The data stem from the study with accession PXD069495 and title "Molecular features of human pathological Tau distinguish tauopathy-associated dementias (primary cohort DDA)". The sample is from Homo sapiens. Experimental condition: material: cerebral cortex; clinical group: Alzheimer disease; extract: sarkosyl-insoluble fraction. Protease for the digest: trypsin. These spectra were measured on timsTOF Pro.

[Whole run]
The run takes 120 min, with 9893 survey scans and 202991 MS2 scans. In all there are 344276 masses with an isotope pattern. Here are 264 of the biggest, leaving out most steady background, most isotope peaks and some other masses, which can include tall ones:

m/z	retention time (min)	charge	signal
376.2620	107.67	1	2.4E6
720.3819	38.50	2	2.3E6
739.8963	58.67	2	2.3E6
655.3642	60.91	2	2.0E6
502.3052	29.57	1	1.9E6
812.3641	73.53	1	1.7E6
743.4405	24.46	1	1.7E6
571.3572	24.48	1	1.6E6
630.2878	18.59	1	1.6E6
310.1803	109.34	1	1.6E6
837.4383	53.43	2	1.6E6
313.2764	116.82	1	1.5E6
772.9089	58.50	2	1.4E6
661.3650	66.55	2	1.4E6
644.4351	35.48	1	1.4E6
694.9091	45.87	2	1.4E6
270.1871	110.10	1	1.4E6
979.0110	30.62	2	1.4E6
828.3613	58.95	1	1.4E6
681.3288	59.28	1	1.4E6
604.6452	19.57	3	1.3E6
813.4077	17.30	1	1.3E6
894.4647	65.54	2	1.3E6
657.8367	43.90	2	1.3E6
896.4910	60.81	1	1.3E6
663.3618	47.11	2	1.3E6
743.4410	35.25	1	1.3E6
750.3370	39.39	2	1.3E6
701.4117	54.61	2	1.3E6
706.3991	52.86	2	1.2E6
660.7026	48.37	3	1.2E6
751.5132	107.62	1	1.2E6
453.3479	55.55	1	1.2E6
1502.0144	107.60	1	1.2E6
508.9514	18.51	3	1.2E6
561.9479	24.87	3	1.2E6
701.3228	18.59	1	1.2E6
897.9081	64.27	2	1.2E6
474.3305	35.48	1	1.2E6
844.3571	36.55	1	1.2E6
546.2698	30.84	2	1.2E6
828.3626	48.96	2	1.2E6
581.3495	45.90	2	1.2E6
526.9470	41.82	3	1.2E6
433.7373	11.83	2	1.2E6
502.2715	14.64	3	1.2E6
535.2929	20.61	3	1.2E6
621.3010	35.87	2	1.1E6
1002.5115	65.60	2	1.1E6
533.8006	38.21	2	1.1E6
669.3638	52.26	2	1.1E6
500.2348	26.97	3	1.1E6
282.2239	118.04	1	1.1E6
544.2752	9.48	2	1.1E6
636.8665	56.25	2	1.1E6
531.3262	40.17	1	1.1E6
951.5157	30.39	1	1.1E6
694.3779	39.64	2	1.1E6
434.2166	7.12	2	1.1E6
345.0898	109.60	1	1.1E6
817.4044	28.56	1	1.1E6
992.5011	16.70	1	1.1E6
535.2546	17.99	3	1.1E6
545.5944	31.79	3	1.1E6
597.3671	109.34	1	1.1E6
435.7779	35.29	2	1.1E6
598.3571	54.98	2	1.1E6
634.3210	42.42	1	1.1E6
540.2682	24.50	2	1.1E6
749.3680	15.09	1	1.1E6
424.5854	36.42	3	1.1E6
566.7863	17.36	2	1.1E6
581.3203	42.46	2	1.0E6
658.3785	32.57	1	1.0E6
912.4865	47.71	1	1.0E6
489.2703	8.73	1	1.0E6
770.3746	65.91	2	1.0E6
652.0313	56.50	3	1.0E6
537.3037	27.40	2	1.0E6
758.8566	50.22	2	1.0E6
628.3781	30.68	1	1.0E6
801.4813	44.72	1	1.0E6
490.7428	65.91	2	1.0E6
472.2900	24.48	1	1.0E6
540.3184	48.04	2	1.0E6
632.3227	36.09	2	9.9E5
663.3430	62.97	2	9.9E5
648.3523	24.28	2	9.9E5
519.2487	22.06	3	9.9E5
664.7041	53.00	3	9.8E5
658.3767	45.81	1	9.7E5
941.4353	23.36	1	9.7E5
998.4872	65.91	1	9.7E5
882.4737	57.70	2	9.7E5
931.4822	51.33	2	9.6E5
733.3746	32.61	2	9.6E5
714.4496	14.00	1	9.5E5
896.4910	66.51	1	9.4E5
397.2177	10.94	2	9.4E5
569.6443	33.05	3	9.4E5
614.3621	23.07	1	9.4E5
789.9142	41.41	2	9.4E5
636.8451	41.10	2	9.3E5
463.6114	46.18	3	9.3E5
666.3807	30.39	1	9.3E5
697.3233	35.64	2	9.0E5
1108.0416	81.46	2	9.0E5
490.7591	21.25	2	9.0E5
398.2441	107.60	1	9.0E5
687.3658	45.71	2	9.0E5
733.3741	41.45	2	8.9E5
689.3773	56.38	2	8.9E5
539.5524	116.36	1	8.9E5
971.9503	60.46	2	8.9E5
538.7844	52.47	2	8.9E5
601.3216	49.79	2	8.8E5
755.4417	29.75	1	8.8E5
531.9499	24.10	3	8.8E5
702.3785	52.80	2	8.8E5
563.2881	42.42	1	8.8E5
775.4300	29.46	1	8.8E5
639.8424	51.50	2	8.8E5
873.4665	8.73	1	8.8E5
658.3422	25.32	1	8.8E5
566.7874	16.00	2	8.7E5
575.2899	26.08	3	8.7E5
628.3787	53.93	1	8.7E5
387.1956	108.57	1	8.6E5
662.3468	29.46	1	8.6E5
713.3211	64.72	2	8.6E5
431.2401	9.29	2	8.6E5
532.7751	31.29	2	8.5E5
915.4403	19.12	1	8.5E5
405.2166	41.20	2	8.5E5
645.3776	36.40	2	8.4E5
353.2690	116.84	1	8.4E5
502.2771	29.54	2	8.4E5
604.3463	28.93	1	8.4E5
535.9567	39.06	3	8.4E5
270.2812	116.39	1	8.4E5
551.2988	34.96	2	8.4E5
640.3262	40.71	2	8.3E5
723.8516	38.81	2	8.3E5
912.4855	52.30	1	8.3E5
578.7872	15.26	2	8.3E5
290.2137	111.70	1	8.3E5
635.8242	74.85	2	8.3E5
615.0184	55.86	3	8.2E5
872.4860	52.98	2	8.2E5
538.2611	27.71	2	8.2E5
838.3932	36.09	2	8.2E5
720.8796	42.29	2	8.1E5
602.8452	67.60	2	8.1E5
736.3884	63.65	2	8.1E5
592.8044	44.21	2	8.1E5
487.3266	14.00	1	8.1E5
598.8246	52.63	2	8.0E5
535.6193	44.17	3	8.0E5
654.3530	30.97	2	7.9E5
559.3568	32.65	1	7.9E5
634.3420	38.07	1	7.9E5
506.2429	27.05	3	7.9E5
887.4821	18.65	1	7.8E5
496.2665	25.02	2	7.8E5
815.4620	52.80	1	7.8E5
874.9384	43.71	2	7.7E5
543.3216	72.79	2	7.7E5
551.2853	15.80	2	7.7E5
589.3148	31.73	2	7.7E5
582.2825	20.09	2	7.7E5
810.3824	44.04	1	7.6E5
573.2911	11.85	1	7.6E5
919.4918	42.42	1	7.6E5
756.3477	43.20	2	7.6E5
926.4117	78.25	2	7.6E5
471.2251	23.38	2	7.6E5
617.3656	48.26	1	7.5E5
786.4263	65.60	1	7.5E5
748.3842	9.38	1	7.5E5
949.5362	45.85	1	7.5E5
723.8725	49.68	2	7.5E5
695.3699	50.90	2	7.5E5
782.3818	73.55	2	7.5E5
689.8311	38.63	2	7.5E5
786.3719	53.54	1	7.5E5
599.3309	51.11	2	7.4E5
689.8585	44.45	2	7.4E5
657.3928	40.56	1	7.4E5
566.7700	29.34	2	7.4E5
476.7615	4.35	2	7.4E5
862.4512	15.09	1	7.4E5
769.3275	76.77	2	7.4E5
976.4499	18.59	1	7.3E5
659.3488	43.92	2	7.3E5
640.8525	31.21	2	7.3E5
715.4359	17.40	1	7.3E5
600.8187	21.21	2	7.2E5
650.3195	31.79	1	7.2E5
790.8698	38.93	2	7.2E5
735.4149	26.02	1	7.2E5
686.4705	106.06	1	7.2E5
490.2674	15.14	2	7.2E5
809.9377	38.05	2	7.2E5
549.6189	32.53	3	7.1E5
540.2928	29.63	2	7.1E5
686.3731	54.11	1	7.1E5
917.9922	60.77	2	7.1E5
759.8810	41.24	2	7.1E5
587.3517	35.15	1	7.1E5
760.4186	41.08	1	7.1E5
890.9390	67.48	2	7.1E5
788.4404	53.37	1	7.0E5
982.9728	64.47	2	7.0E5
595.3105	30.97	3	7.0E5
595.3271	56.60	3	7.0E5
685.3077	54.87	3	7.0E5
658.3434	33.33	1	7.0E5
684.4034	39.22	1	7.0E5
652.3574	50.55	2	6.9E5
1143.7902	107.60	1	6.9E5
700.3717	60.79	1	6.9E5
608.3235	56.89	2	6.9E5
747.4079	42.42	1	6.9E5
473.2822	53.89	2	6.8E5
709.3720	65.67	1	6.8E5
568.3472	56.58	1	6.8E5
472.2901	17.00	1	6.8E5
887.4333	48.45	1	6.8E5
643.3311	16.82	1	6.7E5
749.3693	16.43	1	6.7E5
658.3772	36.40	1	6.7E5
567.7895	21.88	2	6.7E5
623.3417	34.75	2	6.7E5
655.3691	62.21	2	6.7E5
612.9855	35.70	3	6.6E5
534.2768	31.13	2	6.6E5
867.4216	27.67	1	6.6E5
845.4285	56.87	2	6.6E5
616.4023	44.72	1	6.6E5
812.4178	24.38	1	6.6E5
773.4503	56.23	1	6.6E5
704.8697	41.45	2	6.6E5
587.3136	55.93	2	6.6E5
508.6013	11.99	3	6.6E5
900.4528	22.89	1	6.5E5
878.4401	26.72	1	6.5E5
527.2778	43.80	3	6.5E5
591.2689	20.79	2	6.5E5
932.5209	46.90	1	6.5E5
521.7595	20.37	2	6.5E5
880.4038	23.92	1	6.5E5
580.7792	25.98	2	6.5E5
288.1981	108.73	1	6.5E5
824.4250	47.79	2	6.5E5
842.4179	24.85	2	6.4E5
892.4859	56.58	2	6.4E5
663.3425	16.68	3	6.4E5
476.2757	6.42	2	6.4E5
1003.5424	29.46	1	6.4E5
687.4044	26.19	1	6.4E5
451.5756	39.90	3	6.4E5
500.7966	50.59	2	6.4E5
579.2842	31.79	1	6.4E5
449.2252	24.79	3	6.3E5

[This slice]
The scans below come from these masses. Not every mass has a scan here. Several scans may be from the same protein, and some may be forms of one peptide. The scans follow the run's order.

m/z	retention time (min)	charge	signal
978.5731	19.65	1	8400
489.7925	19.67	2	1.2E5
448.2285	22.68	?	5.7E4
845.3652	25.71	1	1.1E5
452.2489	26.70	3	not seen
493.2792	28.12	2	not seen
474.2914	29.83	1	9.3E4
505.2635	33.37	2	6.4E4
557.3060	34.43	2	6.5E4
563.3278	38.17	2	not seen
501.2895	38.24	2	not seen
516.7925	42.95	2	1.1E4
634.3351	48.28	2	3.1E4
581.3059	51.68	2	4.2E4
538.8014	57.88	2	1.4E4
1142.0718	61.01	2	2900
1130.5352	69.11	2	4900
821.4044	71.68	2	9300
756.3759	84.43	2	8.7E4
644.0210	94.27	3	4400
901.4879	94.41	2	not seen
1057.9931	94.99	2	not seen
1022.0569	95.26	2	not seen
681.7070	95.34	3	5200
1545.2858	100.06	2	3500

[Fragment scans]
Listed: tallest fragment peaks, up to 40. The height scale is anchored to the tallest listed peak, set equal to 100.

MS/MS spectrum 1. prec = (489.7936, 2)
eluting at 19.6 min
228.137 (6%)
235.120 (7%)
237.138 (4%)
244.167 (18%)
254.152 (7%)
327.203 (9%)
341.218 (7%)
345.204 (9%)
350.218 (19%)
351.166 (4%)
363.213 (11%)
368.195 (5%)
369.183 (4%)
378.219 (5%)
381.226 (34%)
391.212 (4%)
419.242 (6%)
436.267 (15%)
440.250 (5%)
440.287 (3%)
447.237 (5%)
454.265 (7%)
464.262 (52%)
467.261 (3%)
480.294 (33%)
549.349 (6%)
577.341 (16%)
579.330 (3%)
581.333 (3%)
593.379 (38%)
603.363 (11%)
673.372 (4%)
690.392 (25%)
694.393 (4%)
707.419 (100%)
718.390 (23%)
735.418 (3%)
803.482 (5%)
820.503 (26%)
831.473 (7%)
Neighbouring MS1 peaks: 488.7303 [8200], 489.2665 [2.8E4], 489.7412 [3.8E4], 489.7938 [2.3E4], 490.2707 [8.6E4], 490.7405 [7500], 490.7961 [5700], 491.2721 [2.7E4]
Proposed peptide: GTINIVHPK (99%)
Assigned peaks: 228.137 [internal IN]; 235.120 [internal HP]; 237.138 [internal VH]; 244.167 [y2]; 254.152 [b3-H2O]; 327.203 [internal NIV]; 341.218 [internal INI]; 350.218 [internal IVH]; 363.213 [y3-H2O]; 368.195 [b4-H2O]; 369.183 [b4-NH3]; 381.226 [y3]; 440.287 [internal INIV]; 464.262 [internal NIVH]; 480.294 [y4]; 581.333 [b6-NH3]; 593.379 [y5]; 690.392 [y6-NH3]; 707.419 [y6]; 718.390 [b7-NH3]; 735.418 [b7]; 803.482 [y7-NH3]; 820.503 [y7]

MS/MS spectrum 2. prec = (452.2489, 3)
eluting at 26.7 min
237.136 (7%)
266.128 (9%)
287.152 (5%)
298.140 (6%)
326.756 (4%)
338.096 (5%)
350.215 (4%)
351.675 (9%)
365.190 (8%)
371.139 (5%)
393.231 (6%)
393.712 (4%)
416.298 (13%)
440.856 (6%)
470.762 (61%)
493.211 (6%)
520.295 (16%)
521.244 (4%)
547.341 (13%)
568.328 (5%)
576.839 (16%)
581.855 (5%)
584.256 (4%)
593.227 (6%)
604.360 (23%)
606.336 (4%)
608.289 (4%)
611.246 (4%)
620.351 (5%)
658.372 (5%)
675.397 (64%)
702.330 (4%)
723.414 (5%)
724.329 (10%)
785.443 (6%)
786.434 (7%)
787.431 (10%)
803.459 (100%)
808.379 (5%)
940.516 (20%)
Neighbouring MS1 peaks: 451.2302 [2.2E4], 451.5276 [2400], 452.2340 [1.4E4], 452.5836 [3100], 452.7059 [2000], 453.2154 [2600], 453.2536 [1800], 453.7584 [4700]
Proposed peptide: DSIVHQAGMLKR (99%)
Assigned peaks: 237.136 [internal VH]; 298.140 [b3-H2O]; 365.190 [internal VHQ]; 416.298 [y3]; 470.762 [y8^2]; 520.295 [y9^2]; 547.341 [y4]; 568.328 [y10-NH3^2]; 576.839 [y10^2]; 604.360 [y5]; 620.351 [y11^2]; 658.372 [y6-NH3]; 675.397 [y6]; 786.434 [y7-NH3]; 803.459 [y7]; 940.516 [y8]

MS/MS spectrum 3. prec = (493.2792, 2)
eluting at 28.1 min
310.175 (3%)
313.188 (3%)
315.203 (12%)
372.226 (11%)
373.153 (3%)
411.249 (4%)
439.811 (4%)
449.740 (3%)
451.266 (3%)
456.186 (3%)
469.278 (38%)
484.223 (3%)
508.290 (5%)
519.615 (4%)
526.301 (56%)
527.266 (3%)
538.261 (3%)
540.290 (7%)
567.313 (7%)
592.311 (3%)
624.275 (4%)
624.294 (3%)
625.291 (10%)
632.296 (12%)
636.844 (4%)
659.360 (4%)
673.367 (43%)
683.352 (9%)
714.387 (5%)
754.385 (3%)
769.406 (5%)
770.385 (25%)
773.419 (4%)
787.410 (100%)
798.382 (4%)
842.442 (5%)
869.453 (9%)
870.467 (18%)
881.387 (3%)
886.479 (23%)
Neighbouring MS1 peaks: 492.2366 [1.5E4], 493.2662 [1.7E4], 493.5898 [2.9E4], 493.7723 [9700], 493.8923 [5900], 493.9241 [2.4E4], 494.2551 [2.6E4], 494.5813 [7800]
Proposed peptide: VVNFGPGPAK (99%)
Assigned peaks: 313.188 [b3]; 315.203 [y3]; 372.226 [y4]; 469.278 [y5]; 526.301 [y6]; 673.367 [y7]; 770.385 [y8-NH3]; 787.410 [y8]; 869.453 [y9-NH3]; 886.479 [y9]

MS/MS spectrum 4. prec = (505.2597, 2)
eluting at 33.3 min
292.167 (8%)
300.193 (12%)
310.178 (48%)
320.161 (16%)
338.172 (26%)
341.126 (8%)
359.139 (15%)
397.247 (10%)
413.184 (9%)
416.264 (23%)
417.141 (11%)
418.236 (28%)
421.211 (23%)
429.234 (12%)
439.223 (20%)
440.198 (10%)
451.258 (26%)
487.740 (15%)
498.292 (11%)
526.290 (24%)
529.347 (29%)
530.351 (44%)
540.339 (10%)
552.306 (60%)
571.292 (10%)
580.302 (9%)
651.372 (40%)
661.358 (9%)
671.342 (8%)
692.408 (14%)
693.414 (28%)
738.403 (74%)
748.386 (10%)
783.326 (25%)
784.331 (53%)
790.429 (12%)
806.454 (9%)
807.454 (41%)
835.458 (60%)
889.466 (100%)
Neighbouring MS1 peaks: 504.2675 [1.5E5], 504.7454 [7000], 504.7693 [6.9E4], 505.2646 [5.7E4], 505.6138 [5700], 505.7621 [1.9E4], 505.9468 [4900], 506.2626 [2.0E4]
Proposed peptide: C(+71.04)PSVLEYK (99%)
Assigned peaks: 292.167 [y2-H2O]; 300.193 [internal SVL]; 310.178 [y2]; 341.126 [b3-H2O]; 359.139 [b3]; 397.247 [internal PSVL]; 418.236 [y7^2]; 421.211 [y3-H2O]; 429.234 [internal SVLE]; 439.223 [y3]; 440.198 [b4-H2O]; 526.290 [internal PSVLE]; 552.306 [y4]; 571.292 [b5]; 651.372 [y5]; 738.403 [y6]; 835.458 [y7]

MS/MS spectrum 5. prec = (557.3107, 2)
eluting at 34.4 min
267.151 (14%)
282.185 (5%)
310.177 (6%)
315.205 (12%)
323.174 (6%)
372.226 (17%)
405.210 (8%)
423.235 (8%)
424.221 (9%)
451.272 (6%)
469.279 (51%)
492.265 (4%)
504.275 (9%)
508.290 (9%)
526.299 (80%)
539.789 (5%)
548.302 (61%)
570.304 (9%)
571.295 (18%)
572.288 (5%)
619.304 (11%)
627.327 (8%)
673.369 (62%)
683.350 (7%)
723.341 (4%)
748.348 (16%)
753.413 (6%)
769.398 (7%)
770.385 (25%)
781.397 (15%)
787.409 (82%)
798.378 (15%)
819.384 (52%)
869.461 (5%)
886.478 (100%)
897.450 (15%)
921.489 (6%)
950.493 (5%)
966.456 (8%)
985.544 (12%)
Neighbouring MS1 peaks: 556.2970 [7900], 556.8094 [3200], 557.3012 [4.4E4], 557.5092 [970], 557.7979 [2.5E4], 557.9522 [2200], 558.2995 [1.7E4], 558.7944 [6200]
Compared with scan 3, this peptide measures about 128.06 Da heavier. Shared peaks include that scan's y3, y4, y5, y6, y7, y8 and y9.
Proposed peptide: QVVNFGPGPAK (99%)
Assigned peaks: 310.177 [b3-NH3]; 315.205 [y3]; 323.174 [internal PGPA]; 372.226 [y4]; 423.235 [b4-H2O]; 424.221 [b4-NH3]; 469.279 [y5]; 526.299 [y6]; 548.302 [p-H2O^2]; 570.304 [b5-H2O]; 571.295 [b5-NH3]; 627.327 [b6-H2O]; 673.369 [y7]; 770.385 [y8-NH3]; 781.397 [b8-H2O]; 787.409 [y8]; 869.461 [y9-NH3]; 886.478 [y9]; 985.544 [y10]

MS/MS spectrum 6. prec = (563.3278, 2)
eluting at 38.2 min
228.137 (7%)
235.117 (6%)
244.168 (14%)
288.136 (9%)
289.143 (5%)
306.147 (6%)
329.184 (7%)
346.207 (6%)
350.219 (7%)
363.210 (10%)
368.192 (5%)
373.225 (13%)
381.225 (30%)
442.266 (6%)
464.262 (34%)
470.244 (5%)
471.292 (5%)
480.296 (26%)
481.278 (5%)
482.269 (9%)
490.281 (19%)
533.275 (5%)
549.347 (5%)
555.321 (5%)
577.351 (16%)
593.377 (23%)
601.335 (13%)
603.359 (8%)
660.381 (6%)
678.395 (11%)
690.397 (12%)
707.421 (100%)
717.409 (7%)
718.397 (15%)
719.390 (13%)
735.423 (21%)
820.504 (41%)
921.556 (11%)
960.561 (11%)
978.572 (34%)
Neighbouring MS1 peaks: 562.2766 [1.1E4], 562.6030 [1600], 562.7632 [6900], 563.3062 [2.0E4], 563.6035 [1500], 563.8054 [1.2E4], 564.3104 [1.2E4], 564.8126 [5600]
Against scan 1, the neutral mass is about 147.07 Da heavier. The peaks in common include that scan's y2, y3, y4, y5, y6 and y7.
Proposed peptide: FGTINIVHPK (99%)
Assigned peaks: 228.137 [internal IN]; 244.168 [y2]; 288.136 [b3-H2O]; 306.147 [b3]; 329.184 [internal TIN]; 350.219 [internal IVH]; 381.225 [y3]; 442.266 [internal TINI]; 464.262 [internal NIVH]; 480.296 [y4]; 481.278 [y9-NH3^2]; 490.281 [b9^2]; 533.275 [b5]; 593.377 [y5]; 690.397 [y6-NH3]; 707.421 [y6]; 820.504 [y7]; 921.556 [y8]; 960.561 [y9-H2O]; 978.572 [y9]

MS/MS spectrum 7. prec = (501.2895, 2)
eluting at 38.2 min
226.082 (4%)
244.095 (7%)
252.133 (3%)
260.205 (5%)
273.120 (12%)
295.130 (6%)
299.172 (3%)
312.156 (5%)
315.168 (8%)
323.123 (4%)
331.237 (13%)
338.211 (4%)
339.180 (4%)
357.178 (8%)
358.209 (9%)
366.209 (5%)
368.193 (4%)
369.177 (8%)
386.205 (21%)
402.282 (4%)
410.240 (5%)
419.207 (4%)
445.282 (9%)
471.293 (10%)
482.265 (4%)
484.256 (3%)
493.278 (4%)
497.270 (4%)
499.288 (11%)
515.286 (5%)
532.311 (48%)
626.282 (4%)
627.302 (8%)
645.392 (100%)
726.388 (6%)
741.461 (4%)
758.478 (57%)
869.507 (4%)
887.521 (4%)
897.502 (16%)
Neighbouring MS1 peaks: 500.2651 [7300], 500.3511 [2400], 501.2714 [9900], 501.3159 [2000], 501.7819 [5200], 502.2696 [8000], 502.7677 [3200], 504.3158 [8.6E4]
Proposed peptide: unidentified

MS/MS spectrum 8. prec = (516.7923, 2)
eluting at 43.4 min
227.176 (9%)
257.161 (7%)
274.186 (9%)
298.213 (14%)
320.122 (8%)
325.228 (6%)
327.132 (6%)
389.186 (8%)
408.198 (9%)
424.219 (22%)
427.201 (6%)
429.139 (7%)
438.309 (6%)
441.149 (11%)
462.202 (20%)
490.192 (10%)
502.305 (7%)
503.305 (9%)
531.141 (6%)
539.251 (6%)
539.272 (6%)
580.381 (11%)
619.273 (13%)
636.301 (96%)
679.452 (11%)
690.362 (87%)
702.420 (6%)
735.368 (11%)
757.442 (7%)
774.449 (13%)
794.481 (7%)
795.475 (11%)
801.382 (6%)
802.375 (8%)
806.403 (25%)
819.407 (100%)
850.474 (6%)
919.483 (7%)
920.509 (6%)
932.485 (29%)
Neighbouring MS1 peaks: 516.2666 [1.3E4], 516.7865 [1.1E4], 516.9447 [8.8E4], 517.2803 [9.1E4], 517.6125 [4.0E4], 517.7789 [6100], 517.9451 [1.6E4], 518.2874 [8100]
Proposed peptide: LLAVPDNYK (99%)
Assigned peaks: 227.176 [b2]; 298.213 [b3]; 327.132 [internal PDN]; 424.219 [y3]; 490.192 [internal PDNY]; 539.251 [y4]; 619.273 [y5-NH3]; 636.301 [y5]; 735.368 [y6]; 806.403 [y7]; 919.483 [y8]

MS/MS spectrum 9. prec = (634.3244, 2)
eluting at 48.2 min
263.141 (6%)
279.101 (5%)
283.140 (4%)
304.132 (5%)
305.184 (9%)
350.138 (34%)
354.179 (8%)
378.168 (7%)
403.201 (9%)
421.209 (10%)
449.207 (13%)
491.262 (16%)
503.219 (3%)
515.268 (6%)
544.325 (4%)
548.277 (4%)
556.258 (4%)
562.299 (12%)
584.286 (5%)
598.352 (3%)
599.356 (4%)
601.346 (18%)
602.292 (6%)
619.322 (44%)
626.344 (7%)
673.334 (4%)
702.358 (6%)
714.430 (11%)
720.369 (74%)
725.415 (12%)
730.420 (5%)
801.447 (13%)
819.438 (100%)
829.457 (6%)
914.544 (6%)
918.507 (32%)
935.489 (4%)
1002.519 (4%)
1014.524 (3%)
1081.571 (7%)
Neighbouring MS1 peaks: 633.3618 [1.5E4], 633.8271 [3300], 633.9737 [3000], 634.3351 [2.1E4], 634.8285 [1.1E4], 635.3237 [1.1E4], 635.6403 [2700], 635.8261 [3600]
Proposed peptide: ADYVVTGAWSAK (99%)
Assigned peaks: 263.141 [internal YV]; 279.101 [internal DY]; 305.184 [y3]; 350.138 [b3]; 378.168 [internal DYV]; 421.209 [a4]; 449.207 [b4]; 491.262 [y4]; 548.277 [b5]; 562.299 [y5]; 602.292 [y6-NH3]; 619.322 [y6]; 702.358 [y7-H2O]; 720.369 [y7]; 819.438 [y8]; 918.507 [y9]; 1081.571 [y10]

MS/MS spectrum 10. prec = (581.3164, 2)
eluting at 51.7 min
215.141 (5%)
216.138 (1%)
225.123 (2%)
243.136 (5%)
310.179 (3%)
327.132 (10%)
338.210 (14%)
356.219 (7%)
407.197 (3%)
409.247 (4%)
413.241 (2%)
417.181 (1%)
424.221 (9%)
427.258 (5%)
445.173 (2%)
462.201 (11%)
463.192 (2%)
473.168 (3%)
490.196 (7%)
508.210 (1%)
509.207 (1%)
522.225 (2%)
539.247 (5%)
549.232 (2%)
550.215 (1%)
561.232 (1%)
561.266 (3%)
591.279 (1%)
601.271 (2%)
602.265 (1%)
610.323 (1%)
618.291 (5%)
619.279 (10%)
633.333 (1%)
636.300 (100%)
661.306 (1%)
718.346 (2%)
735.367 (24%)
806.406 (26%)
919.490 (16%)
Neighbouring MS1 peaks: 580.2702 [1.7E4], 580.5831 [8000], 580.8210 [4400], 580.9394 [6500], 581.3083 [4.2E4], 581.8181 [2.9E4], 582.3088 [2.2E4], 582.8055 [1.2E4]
Compared with scan 8, this peptide measures about 129.05 Da heavier. The peaks in common include scan 8's y3, y4, y5, y6, y7 and y8. Shifted by that mass: that scan's b2 to 356.219 (b3 here), b3 to 427.258 (b4 here).
Proposed peptide: ELLAVPDNYK (99%)
Assigned peaks: 215.141 [a2]; 225.123 [b2-H2O]; 243.136 [b2]; 310.179 [y2]; 327.132 [internal PDN]; 338.210 [b3-H2O]; 356.219 [b3]; 407.197 [y3-NH3]; 409.247 [b4-H2O]; 424.221 [y3]; 427.258 [b4]; 490.196 [internal PDNY]; 522.225 [y4-NH3]; 539.247 [y4]; 618.291 [y5-H2O]; 619.279 [y5-NH3]; 636.300 [y5]; 718.346 [y6-NH3]; 735.367 [y6]; 806.406 [y7]; 919.490 [y8]

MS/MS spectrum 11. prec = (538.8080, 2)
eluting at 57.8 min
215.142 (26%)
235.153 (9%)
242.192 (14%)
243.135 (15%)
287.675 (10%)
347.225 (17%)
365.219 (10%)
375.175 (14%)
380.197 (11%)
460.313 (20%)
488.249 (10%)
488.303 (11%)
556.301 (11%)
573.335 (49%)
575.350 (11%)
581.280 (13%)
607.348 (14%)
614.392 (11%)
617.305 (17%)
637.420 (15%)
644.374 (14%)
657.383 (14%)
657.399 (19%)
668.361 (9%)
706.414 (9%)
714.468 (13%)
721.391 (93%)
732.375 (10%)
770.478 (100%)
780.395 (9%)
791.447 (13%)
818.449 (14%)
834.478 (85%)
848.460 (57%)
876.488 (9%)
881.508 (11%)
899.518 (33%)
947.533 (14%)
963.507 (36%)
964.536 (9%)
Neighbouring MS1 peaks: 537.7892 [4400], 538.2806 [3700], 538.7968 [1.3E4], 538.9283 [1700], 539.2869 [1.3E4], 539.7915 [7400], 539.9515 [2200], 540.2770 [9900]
Proposed peptide: LELNM(+15.99)LSLK (99%)
Assigned peaks: 215.142 [a2]; 243.135 [b2]; 347.225 [y3]; 460.313 [y4]; 607.348 [y5]; 617.305 [b5]; 721.391 [y6]; 770.478 [y7-CH4SO]; 834.478 [y7]; 899.518 [y8-CH4SO]; 963.507 [y8]

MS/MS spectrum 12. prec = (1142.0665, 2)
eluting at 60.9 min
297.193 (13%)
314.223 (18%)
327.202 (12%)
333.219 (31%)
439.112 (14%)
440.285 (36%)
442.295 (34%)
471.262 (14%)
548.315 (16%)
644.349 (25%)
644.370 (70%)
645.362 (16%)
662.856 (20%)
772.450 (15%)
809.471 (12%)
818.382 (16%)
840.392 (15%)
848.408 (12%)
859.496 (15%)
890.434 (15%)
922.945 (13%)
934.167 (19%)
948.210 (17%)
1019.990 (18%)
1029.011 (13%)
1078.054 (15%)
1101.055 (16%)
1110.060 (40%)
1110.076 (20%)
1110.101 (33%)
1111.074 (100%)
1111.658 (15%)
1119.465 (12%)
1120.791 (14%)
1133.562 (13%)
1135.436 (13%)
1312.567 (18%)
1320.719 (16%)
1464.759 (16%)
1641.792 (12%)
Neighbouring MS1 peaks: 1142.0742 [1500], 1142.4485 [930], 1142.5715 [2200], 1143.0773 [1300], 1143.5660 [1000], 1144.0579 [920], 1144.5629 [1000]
Proposed peptide: GAVLVC(+71.04)DM(+15.99)SSNFLSKPVDVSK (90%)
Assigned peaks: 333.219 [y3]; 440.285 [b5]; 644.370 [y6]; 772.450 [y7]; 859.496 [y8]; 1019.990 [y18-NH3^2]; 1078.054 [y19^2]; 1110.076 [p-CH4SO^2]; 1133.562 [p-NH3^2]; 1320.719 [y12]

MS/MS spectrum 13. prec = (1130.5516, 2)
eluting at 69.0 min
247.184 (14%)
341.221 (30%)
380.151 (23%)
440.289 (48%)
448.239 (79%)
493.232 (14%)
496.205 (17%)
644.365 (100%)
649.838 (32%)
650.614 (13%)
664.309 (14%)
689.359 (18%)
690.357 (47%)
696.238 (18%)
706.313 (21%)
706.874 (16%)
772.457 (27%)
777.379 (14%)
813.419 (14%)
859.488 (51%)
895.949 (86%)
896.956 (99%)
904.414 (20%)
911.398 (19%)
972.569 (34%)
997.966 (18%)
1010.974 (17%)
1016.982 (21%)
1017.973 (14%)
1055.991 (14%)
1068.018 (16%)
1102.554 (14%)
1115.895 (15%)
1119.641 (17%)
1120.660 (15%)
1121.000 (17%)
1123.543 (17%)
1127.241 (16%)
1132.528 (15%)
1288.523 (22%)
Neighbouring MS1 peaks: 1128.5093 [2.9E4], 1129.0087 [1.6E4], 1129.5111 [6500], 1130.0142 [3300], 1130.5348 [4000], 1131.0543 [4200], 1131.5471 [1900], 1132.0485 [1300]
Compared with scan 12, the neutral mass is about 23.03 Da lighter. The peaks in common include that scan's b5, y6, y7 and y8.
Proposed peptide: GAVLVC(+47.98)DM(+15.99)SSNFLSKPVDVSK (85%)
Assigned peaks: 341.221 [b4]; 440.289 [b5]; 448.239 [y4]; 644.365 [y6]; 706.313 [b7]; 772.457 [y7]; 859.488 [y8]; 972.569 [y9]; 1016.982 [y18^2]; 1119.641 [y10]; 1288.523 [b12]

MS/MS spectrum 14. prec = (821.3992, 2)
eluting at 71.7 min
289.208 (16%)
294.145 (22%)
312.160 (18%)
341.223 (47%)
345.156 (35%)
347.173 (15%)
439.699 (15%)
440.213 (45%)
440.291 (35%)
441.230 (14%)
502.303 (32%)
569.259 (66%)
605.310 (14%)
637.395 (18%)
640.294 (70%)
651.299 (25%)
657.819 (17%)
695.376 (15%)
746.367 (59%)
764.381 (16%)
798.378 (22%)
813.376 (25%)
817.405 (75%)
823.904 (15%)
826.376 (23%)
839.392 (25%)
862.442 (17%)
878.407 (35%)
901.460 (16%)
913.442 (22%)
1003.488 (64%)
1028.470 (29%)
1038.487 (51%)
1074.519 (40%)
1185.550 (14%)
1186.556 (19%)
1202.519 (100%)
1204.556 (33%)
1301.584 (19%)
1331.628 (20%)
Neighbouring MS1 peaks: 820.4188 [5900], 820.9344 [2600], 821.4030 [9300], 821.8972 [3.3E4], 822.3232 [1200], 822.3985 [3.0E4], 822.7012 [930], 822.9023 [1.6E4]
Proposed peptide: GAVLVC(+71.04)DMSSNFLSK (80%)
Assigned peaks: 341.223 [b4]; 440.291 [b5]; 651.299 [y11^2]; 695.376 [y6]; 764.381 [y7-H2O]; 913.442 [y8]; 1028.470 [y9]; 1202.519 [y10]; 1301.584 [y11]

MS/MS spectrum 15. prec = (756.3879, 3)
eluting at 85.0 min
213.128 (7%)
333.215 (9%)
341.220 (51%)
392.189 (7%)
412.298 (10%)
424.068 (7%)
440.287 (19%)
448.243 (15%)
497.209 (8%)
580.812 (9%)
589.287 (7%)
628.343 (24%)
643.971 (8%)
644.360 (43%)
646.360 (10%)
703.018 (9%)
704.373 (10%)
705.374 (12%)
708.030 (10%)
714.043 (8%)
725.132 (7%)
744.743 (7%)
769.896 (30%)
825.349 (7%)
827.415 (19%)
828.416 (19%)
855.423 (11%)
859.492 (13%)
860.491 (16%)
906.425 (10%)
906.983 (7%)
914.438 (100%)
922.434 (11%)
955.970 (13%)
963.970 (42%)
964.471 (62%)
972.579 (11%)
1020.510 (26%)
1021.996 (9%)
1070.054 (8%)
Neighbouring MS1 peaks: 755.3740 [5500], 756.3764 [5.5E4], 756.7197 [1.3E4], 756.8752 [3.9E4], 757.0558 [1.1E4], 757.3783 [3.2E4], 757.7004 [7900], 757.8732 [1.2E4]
Compared with scan 12, this peptide measures about 15.98 Da lighter. Shared peaks include that scan's b5, y3, y6 and y8. Moved by the same mass, divided by the ion's charge: that scan's y19^2 to 1070.054.
Proposed peptide: GAVLVC(+71.04)DMSSNFLSKPVDVSK (99%)
Assigned peaks: 333.215 [y3]; 341.220 [b4]; 440.287 [b5]; 448.243 [y4]; 644.360 [y6]; 704.373 [y13^2]; 769.896 [y14^2]; 827.415 [y15^2]; 859.492 [y8]; 914.438 [y16^2]; 963.970 [y17^2]; 964.471 [y17^2 isotope]; 972.579 [y9]; 1020.510 [y18^2]; 1070.054 [y19^2]

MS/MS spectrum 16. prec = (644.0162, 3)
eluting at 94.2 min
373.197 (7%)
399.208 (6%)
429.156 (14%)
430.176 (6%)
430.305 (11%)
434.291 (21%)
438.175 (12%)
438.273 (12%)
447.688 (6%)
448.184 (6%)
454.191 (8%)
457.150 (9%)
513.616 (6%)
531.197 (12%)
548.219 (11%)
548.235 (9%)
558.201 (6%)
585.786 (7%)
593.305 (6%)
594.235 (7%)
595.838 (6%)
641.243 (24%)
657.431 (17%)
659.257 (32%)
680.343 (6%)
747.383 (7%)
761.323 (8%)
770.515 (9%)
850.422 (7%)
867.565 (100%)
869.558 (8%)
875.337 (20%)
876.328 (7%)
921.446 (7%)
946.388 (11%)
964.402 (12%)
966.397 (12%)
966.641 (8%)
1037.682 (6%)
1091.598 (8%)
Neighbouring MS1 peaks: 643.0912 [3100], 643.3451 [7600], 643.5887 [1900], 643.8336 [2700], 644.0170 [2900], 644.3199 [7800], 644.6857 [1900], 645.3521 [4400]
Proposed peptide: QGGGC(+71.04)GQFSAVPLNLIGLK (90%)
Assigned peaks: 430.305 [y4]; 434.291 [y8^2]; 438.273 [internal PLNL]; 457.150 [b5-NH3]; 531.197 [b6]; 641.243 [b7-H2O]; 657.431 [y6]; 659.257 [b7]; 770.515 [y7]; 867.565 [y8]; 875.337 [b9-H2O]; 876.328 [b9-NH3]; 946.388 [b10-H2O]; 964.402 [b10]; 966.641 [y9]; 1037.682 [y10]

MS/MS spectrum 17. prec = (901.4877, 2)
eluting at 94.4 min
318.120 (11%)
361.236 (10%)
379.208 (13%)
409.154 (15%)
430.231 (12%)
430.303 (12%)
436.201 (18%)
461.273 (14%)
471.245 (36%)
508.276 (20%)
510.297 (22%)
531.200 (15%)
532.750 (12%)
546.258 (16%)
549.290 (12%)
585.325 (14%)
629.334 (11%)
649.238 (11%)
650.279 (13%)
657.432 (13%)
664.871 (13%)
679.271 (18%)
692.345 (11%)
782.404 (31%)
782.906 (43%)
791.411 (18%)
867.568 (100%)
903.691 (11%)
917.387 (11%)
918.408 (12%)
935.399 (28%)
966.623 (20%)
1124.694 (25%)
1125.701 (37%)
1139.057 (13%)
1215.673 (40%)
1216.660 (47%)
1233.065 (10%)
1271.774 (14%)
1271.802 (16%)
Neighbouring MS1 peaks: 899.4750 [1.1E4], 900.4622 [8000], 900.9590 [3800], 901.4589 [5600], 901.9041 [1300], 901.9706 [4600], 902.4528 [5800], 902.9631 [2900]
Against scan 16, the neutral mass is about 128.07 Da lighter. The peaks in common include that scan's y4, y6, y8 and y9. Shifted by that mass: that scan's b7 to 531.200 (b6 here).
Proposed peptide: GGGC(+71.04)GQFSAVPLNLIGLK (90%)
Assigned peaks: 430.303 [y4]; 531.200 [b6]; 657.432 [y6]; 867.568 [y8]; 917.387 [b10-H2O]; 935.399 [b10]; 966.623 [y9]; 1124.694 [y11]; 1271.774 [y12]

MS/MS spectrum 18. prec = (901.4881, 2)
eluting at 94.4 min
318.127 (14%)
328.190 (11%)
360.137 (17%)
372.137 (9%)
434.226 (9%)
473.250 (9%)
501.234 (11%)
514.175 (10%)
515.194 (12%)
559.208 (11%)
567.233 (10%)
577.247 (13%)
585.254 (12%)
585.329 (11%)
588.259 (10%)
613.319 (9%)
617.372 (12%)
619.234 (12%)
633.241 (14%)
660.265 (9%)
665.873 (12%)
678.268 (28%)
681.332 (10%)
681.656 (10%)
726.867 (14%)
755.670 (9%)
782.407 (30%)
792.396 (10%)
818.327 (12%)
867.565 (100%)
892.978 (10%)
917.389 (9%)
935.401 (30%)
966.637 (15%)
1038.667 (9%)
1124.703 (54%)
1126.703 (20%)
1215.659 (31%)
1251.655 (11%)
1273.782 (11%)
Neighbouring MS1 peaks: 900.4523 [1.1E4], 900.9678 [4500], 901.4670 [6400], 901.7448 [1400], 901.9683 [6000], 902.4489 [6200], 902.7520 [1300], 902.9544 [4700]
Same precursor as scan 17 and at about the same time. Recurring here: scan 17's b10, y8, y9 and y11.
Proposed peptide: GGGC(+71.04)GQFSAVPLNLIGLK (60%)
Assigned peaks: 514.175 [b6-NH3]; 660.265 [b7-H2O]; 678.268 [b7]; 818.327 [b9-H2O]; 867.565 [y8]; 892.978 [p-NH3^2]; 917.389 [b10-H2O]; 935.401 [b10]; 966.637 [y9]; 1124.703 [y11]

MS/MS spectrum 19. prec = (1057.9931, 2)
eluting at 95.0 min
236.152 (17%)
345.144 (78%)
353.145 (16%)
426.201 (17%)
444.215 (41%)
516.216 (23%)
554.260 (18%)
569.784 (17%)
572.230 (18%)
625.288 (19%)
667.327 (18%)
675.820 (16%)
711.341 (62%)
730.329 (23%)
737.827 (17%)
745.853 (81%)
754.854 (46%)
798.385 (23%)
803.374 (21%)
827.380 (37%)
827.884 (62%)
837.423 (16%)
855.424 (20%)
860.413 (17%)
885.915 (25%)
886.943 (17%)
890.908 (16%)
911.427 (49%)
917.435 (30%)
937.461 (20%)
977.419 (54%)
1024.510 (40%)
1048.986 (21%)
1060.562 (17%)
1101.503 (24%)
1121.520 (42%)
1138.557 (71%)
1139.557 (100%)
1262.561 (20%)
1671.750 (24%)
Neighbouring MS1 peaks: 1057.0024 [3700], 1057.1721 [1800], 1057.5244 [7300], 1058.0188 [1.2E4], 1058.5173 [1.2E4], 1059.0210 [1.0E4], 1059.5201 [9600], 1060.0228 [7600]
Proposed peptide: IPDPSTWNLNPDASYVYY (90%)
Assigned peaks: 345.144 [y2]; 426.201 [y3-H2O]; 444.215 [y3]; 911.427 [b8]; 977.419 [y8]; 1024.510 [b9]; 1048.986 [p-H2O^2]; 1121.520 [b10-NH3]; 1138.557 [b10]; 1671.750 [b15]

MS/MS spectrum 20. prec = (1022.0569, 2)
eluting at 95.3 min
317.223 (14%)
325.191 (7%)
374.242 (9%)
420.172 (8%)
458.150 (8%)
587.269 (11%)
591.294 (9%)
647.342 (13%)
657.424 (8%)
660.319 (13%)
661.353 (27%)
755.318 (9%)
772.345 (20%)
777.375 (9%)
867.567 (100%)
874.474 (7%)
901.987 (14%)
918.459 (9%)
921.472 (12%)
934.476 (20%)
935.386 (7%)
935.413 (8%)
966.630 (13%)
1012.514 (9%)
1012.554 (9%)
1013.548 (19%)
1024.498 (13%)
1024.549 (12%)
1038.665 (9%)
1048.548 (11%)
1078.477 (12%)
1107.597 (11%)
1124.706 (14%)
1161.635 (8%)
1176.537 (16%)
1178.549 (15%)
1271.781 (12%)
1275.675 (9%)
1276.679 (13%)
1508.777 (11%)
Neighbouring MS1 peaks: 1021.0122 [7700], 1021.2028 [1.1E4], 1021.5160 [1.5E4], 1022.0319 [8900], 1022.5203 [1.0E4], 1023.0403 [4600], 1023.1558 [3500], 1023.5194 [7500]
Relative to scan 16, this peptide measures about 113.07 Da heavier. Recurring here: scan 16's y6, y8 and y9. Shifted by that mass: scan 16's b7 to 772.345 (b8 here).
Proposed peptide: LQGGGC(+71.04)GQFSAVPLNLIGLK (90%)
Assigned peaks: 317.223 [y3]; 587.269 [b6]; 657.424 [y6]; 755.318 [b8-NH3]; 772.345 [b8]; 867.567 [y8]; 966.630 [y9]; 1013.548 [p-NH3^2]; 1124.706 [y11]; 1176.537 [b12]; 1271.781 [y12]

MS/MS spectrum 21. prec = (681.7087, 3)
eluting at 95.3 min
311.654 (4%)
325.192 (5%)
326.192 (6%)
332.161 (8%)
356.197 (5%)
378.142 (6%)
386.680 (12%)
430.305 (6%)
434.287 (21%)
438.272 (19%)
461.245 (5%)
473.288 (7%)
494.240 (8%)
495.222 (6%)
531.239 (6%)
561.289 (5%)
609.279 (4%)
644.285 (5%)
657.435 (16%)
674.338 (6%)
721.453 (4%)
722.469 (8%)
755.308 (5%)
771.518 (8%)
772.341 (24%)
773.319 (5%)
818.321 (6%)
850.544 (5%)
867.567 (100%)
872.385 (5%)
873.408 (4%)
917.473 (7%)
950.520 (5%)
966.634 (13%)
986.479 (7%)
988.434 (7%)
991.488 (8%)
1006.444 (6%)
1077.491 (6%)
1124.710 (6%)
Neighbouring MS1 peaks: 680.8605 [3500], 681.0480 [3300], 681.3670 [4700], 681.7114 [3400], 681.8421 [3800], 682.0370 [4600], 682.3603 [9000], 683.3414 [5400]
Same neutral mass as scan 20, at another charge and at about the same time. Recurring here: scan 20's b8, y6, y8, y9 and y11.
Proposed peptide: LQGGGC(+71.04)GQFSAVPLNLIGLK (90%)
Assigned peaks: 356.197 [b4]; 430.305 [y4]; 434.287 [y8^2]; 438.272 [internal PLNL]; 644.285 [b7]; 657.435 [y6]; 755.308 [b8-NH3]; 772.341 [b8]; 850.544 [y8-NH3]; 867.567 [y8]; 966.634 [y9]; 988.434 [b10-H2O]; 1006.444 [b10]; 1077.491 [b11]; 1124.710 [y11]

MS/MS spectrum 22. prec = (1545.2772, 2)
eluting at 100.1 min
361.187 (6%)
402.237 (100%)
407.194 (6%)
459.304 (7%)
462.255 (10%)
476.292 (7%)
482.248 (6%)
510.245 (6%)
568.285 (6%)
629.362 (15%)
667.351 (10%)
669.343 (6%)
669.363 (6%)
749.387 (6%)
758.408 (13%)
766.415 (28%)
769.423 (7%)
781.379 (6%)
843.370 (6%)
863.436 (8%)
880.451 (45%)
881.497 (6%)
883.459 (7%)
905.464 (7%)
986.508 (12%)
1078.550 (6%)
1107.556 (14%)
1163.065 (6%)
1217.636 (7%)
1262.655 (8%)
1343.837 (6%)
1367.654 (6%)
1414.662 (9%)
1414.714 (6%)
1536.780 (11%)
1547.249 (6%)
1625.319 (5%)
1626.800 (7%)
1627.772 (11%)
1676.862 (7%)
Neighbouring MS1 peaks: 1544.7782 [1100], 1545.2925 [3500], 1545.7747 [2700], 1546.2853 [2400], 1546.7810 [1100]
Proposed peptide: VYGSFLVNPESGYN(+0.98)VSLLYDLENLPASK (50%) / VYGSFLVN(+0.98)PESGYNVSLLYDLENLPASK (20%)
Positional isomers that this scan does not fully resolve.
Assigned peaks (first sequence): 402.237 [y4]; 407.194 [b4]; 629.362 [y6]; 667.351 [b6]; 758.408 [y7]; 766.415 [b7]; 863.436 [b8-NH3]; 880.451 [b8]; 986.508 [y9]; 1262.655 [y11]; 1536.780 [p-NH3^2]; 1627.772 [b15]; 1676.862 [y15]

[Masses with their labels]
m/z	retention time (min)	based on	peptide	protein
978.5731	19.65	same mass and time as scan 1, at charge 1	GTINIVHPK	PSAT1
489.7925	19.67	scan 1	GTINIVHPK	PSAT1
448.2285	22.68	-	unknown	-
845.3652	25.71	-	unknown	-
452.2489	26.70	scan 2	DSIVHQAGMLKR	ARPC2
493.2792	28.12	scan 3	VVNFGPGPAK	PSAT1
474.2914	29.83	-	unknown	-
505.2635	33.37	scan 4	C(+71.04)PSVLEYK	PSAT1
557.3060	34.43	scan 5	QVVNFGPGPAK	PSAT1
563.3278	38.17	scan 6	FGTINIVHPK	PSAT1
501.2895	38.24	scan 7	unknown	-
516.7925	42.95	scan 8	LLAVPDNYK	PSAT1
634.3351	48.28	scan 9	ADYVVTGAWSAK	PSAT1
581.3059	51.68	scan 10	ELLAVPDNYK	PSAT1
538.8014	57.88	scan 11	LELNM(+15.99)LSLK	PSAT1
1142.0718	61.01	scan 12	GAVLVC(+71.04)DM(+15.99)SSNFLSKPVDVSK	PSAT1
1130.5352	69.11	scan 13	GAVLVC(+47.98)DM(+15.99)SSNFLSKPVDVSK	PSAT1
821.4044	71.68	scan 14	GAVLVC(+71.04)DMSSNFLSK (uncertain)	PSAT1, if the peptide is right
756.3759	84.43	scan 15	GAVLVC(+71.04)DMSSNFLSKPVDVSK	PSAT1
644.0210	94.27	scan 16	QGGGC(+71.04)GQFSAVPLNLIGLK	PSAT1
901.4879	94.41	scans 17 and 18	GGGC(+71.04)GQFSAVPLNLIGLK	PSAT1
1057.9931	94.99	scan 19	IPDPSTWNLNPDASYVYY	PSAT1
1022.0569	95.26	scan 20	LQGGGC(+71.04)GQFSAVPLNLIGLK	PSAT1
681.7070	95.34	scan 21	LQGGGC(+71.04)GQFSAVPLNLIGLK	PSAT1
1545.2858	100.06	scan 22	VYGSFLVNPESGYN(+0.98)VSLLYDLENLPASK (uncertain)	ARPC2, if the peptide is right

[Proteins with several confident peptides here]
- Scans 1, 3, 4, 5, 6, 8, 9, 10, 11, 12, 13, 15, 16, 17, 19, 20 and 21: 14 peptides of Phosphoserine aminotransferase (PSAT1, Q9Y617). These scans cover residues 6-16, 62-71, 75-94, 99-110, 118-127, 134-151, 170-190, 224-231 and 325-333 of its 370 residues. Scans 14 and 18 may belong here too.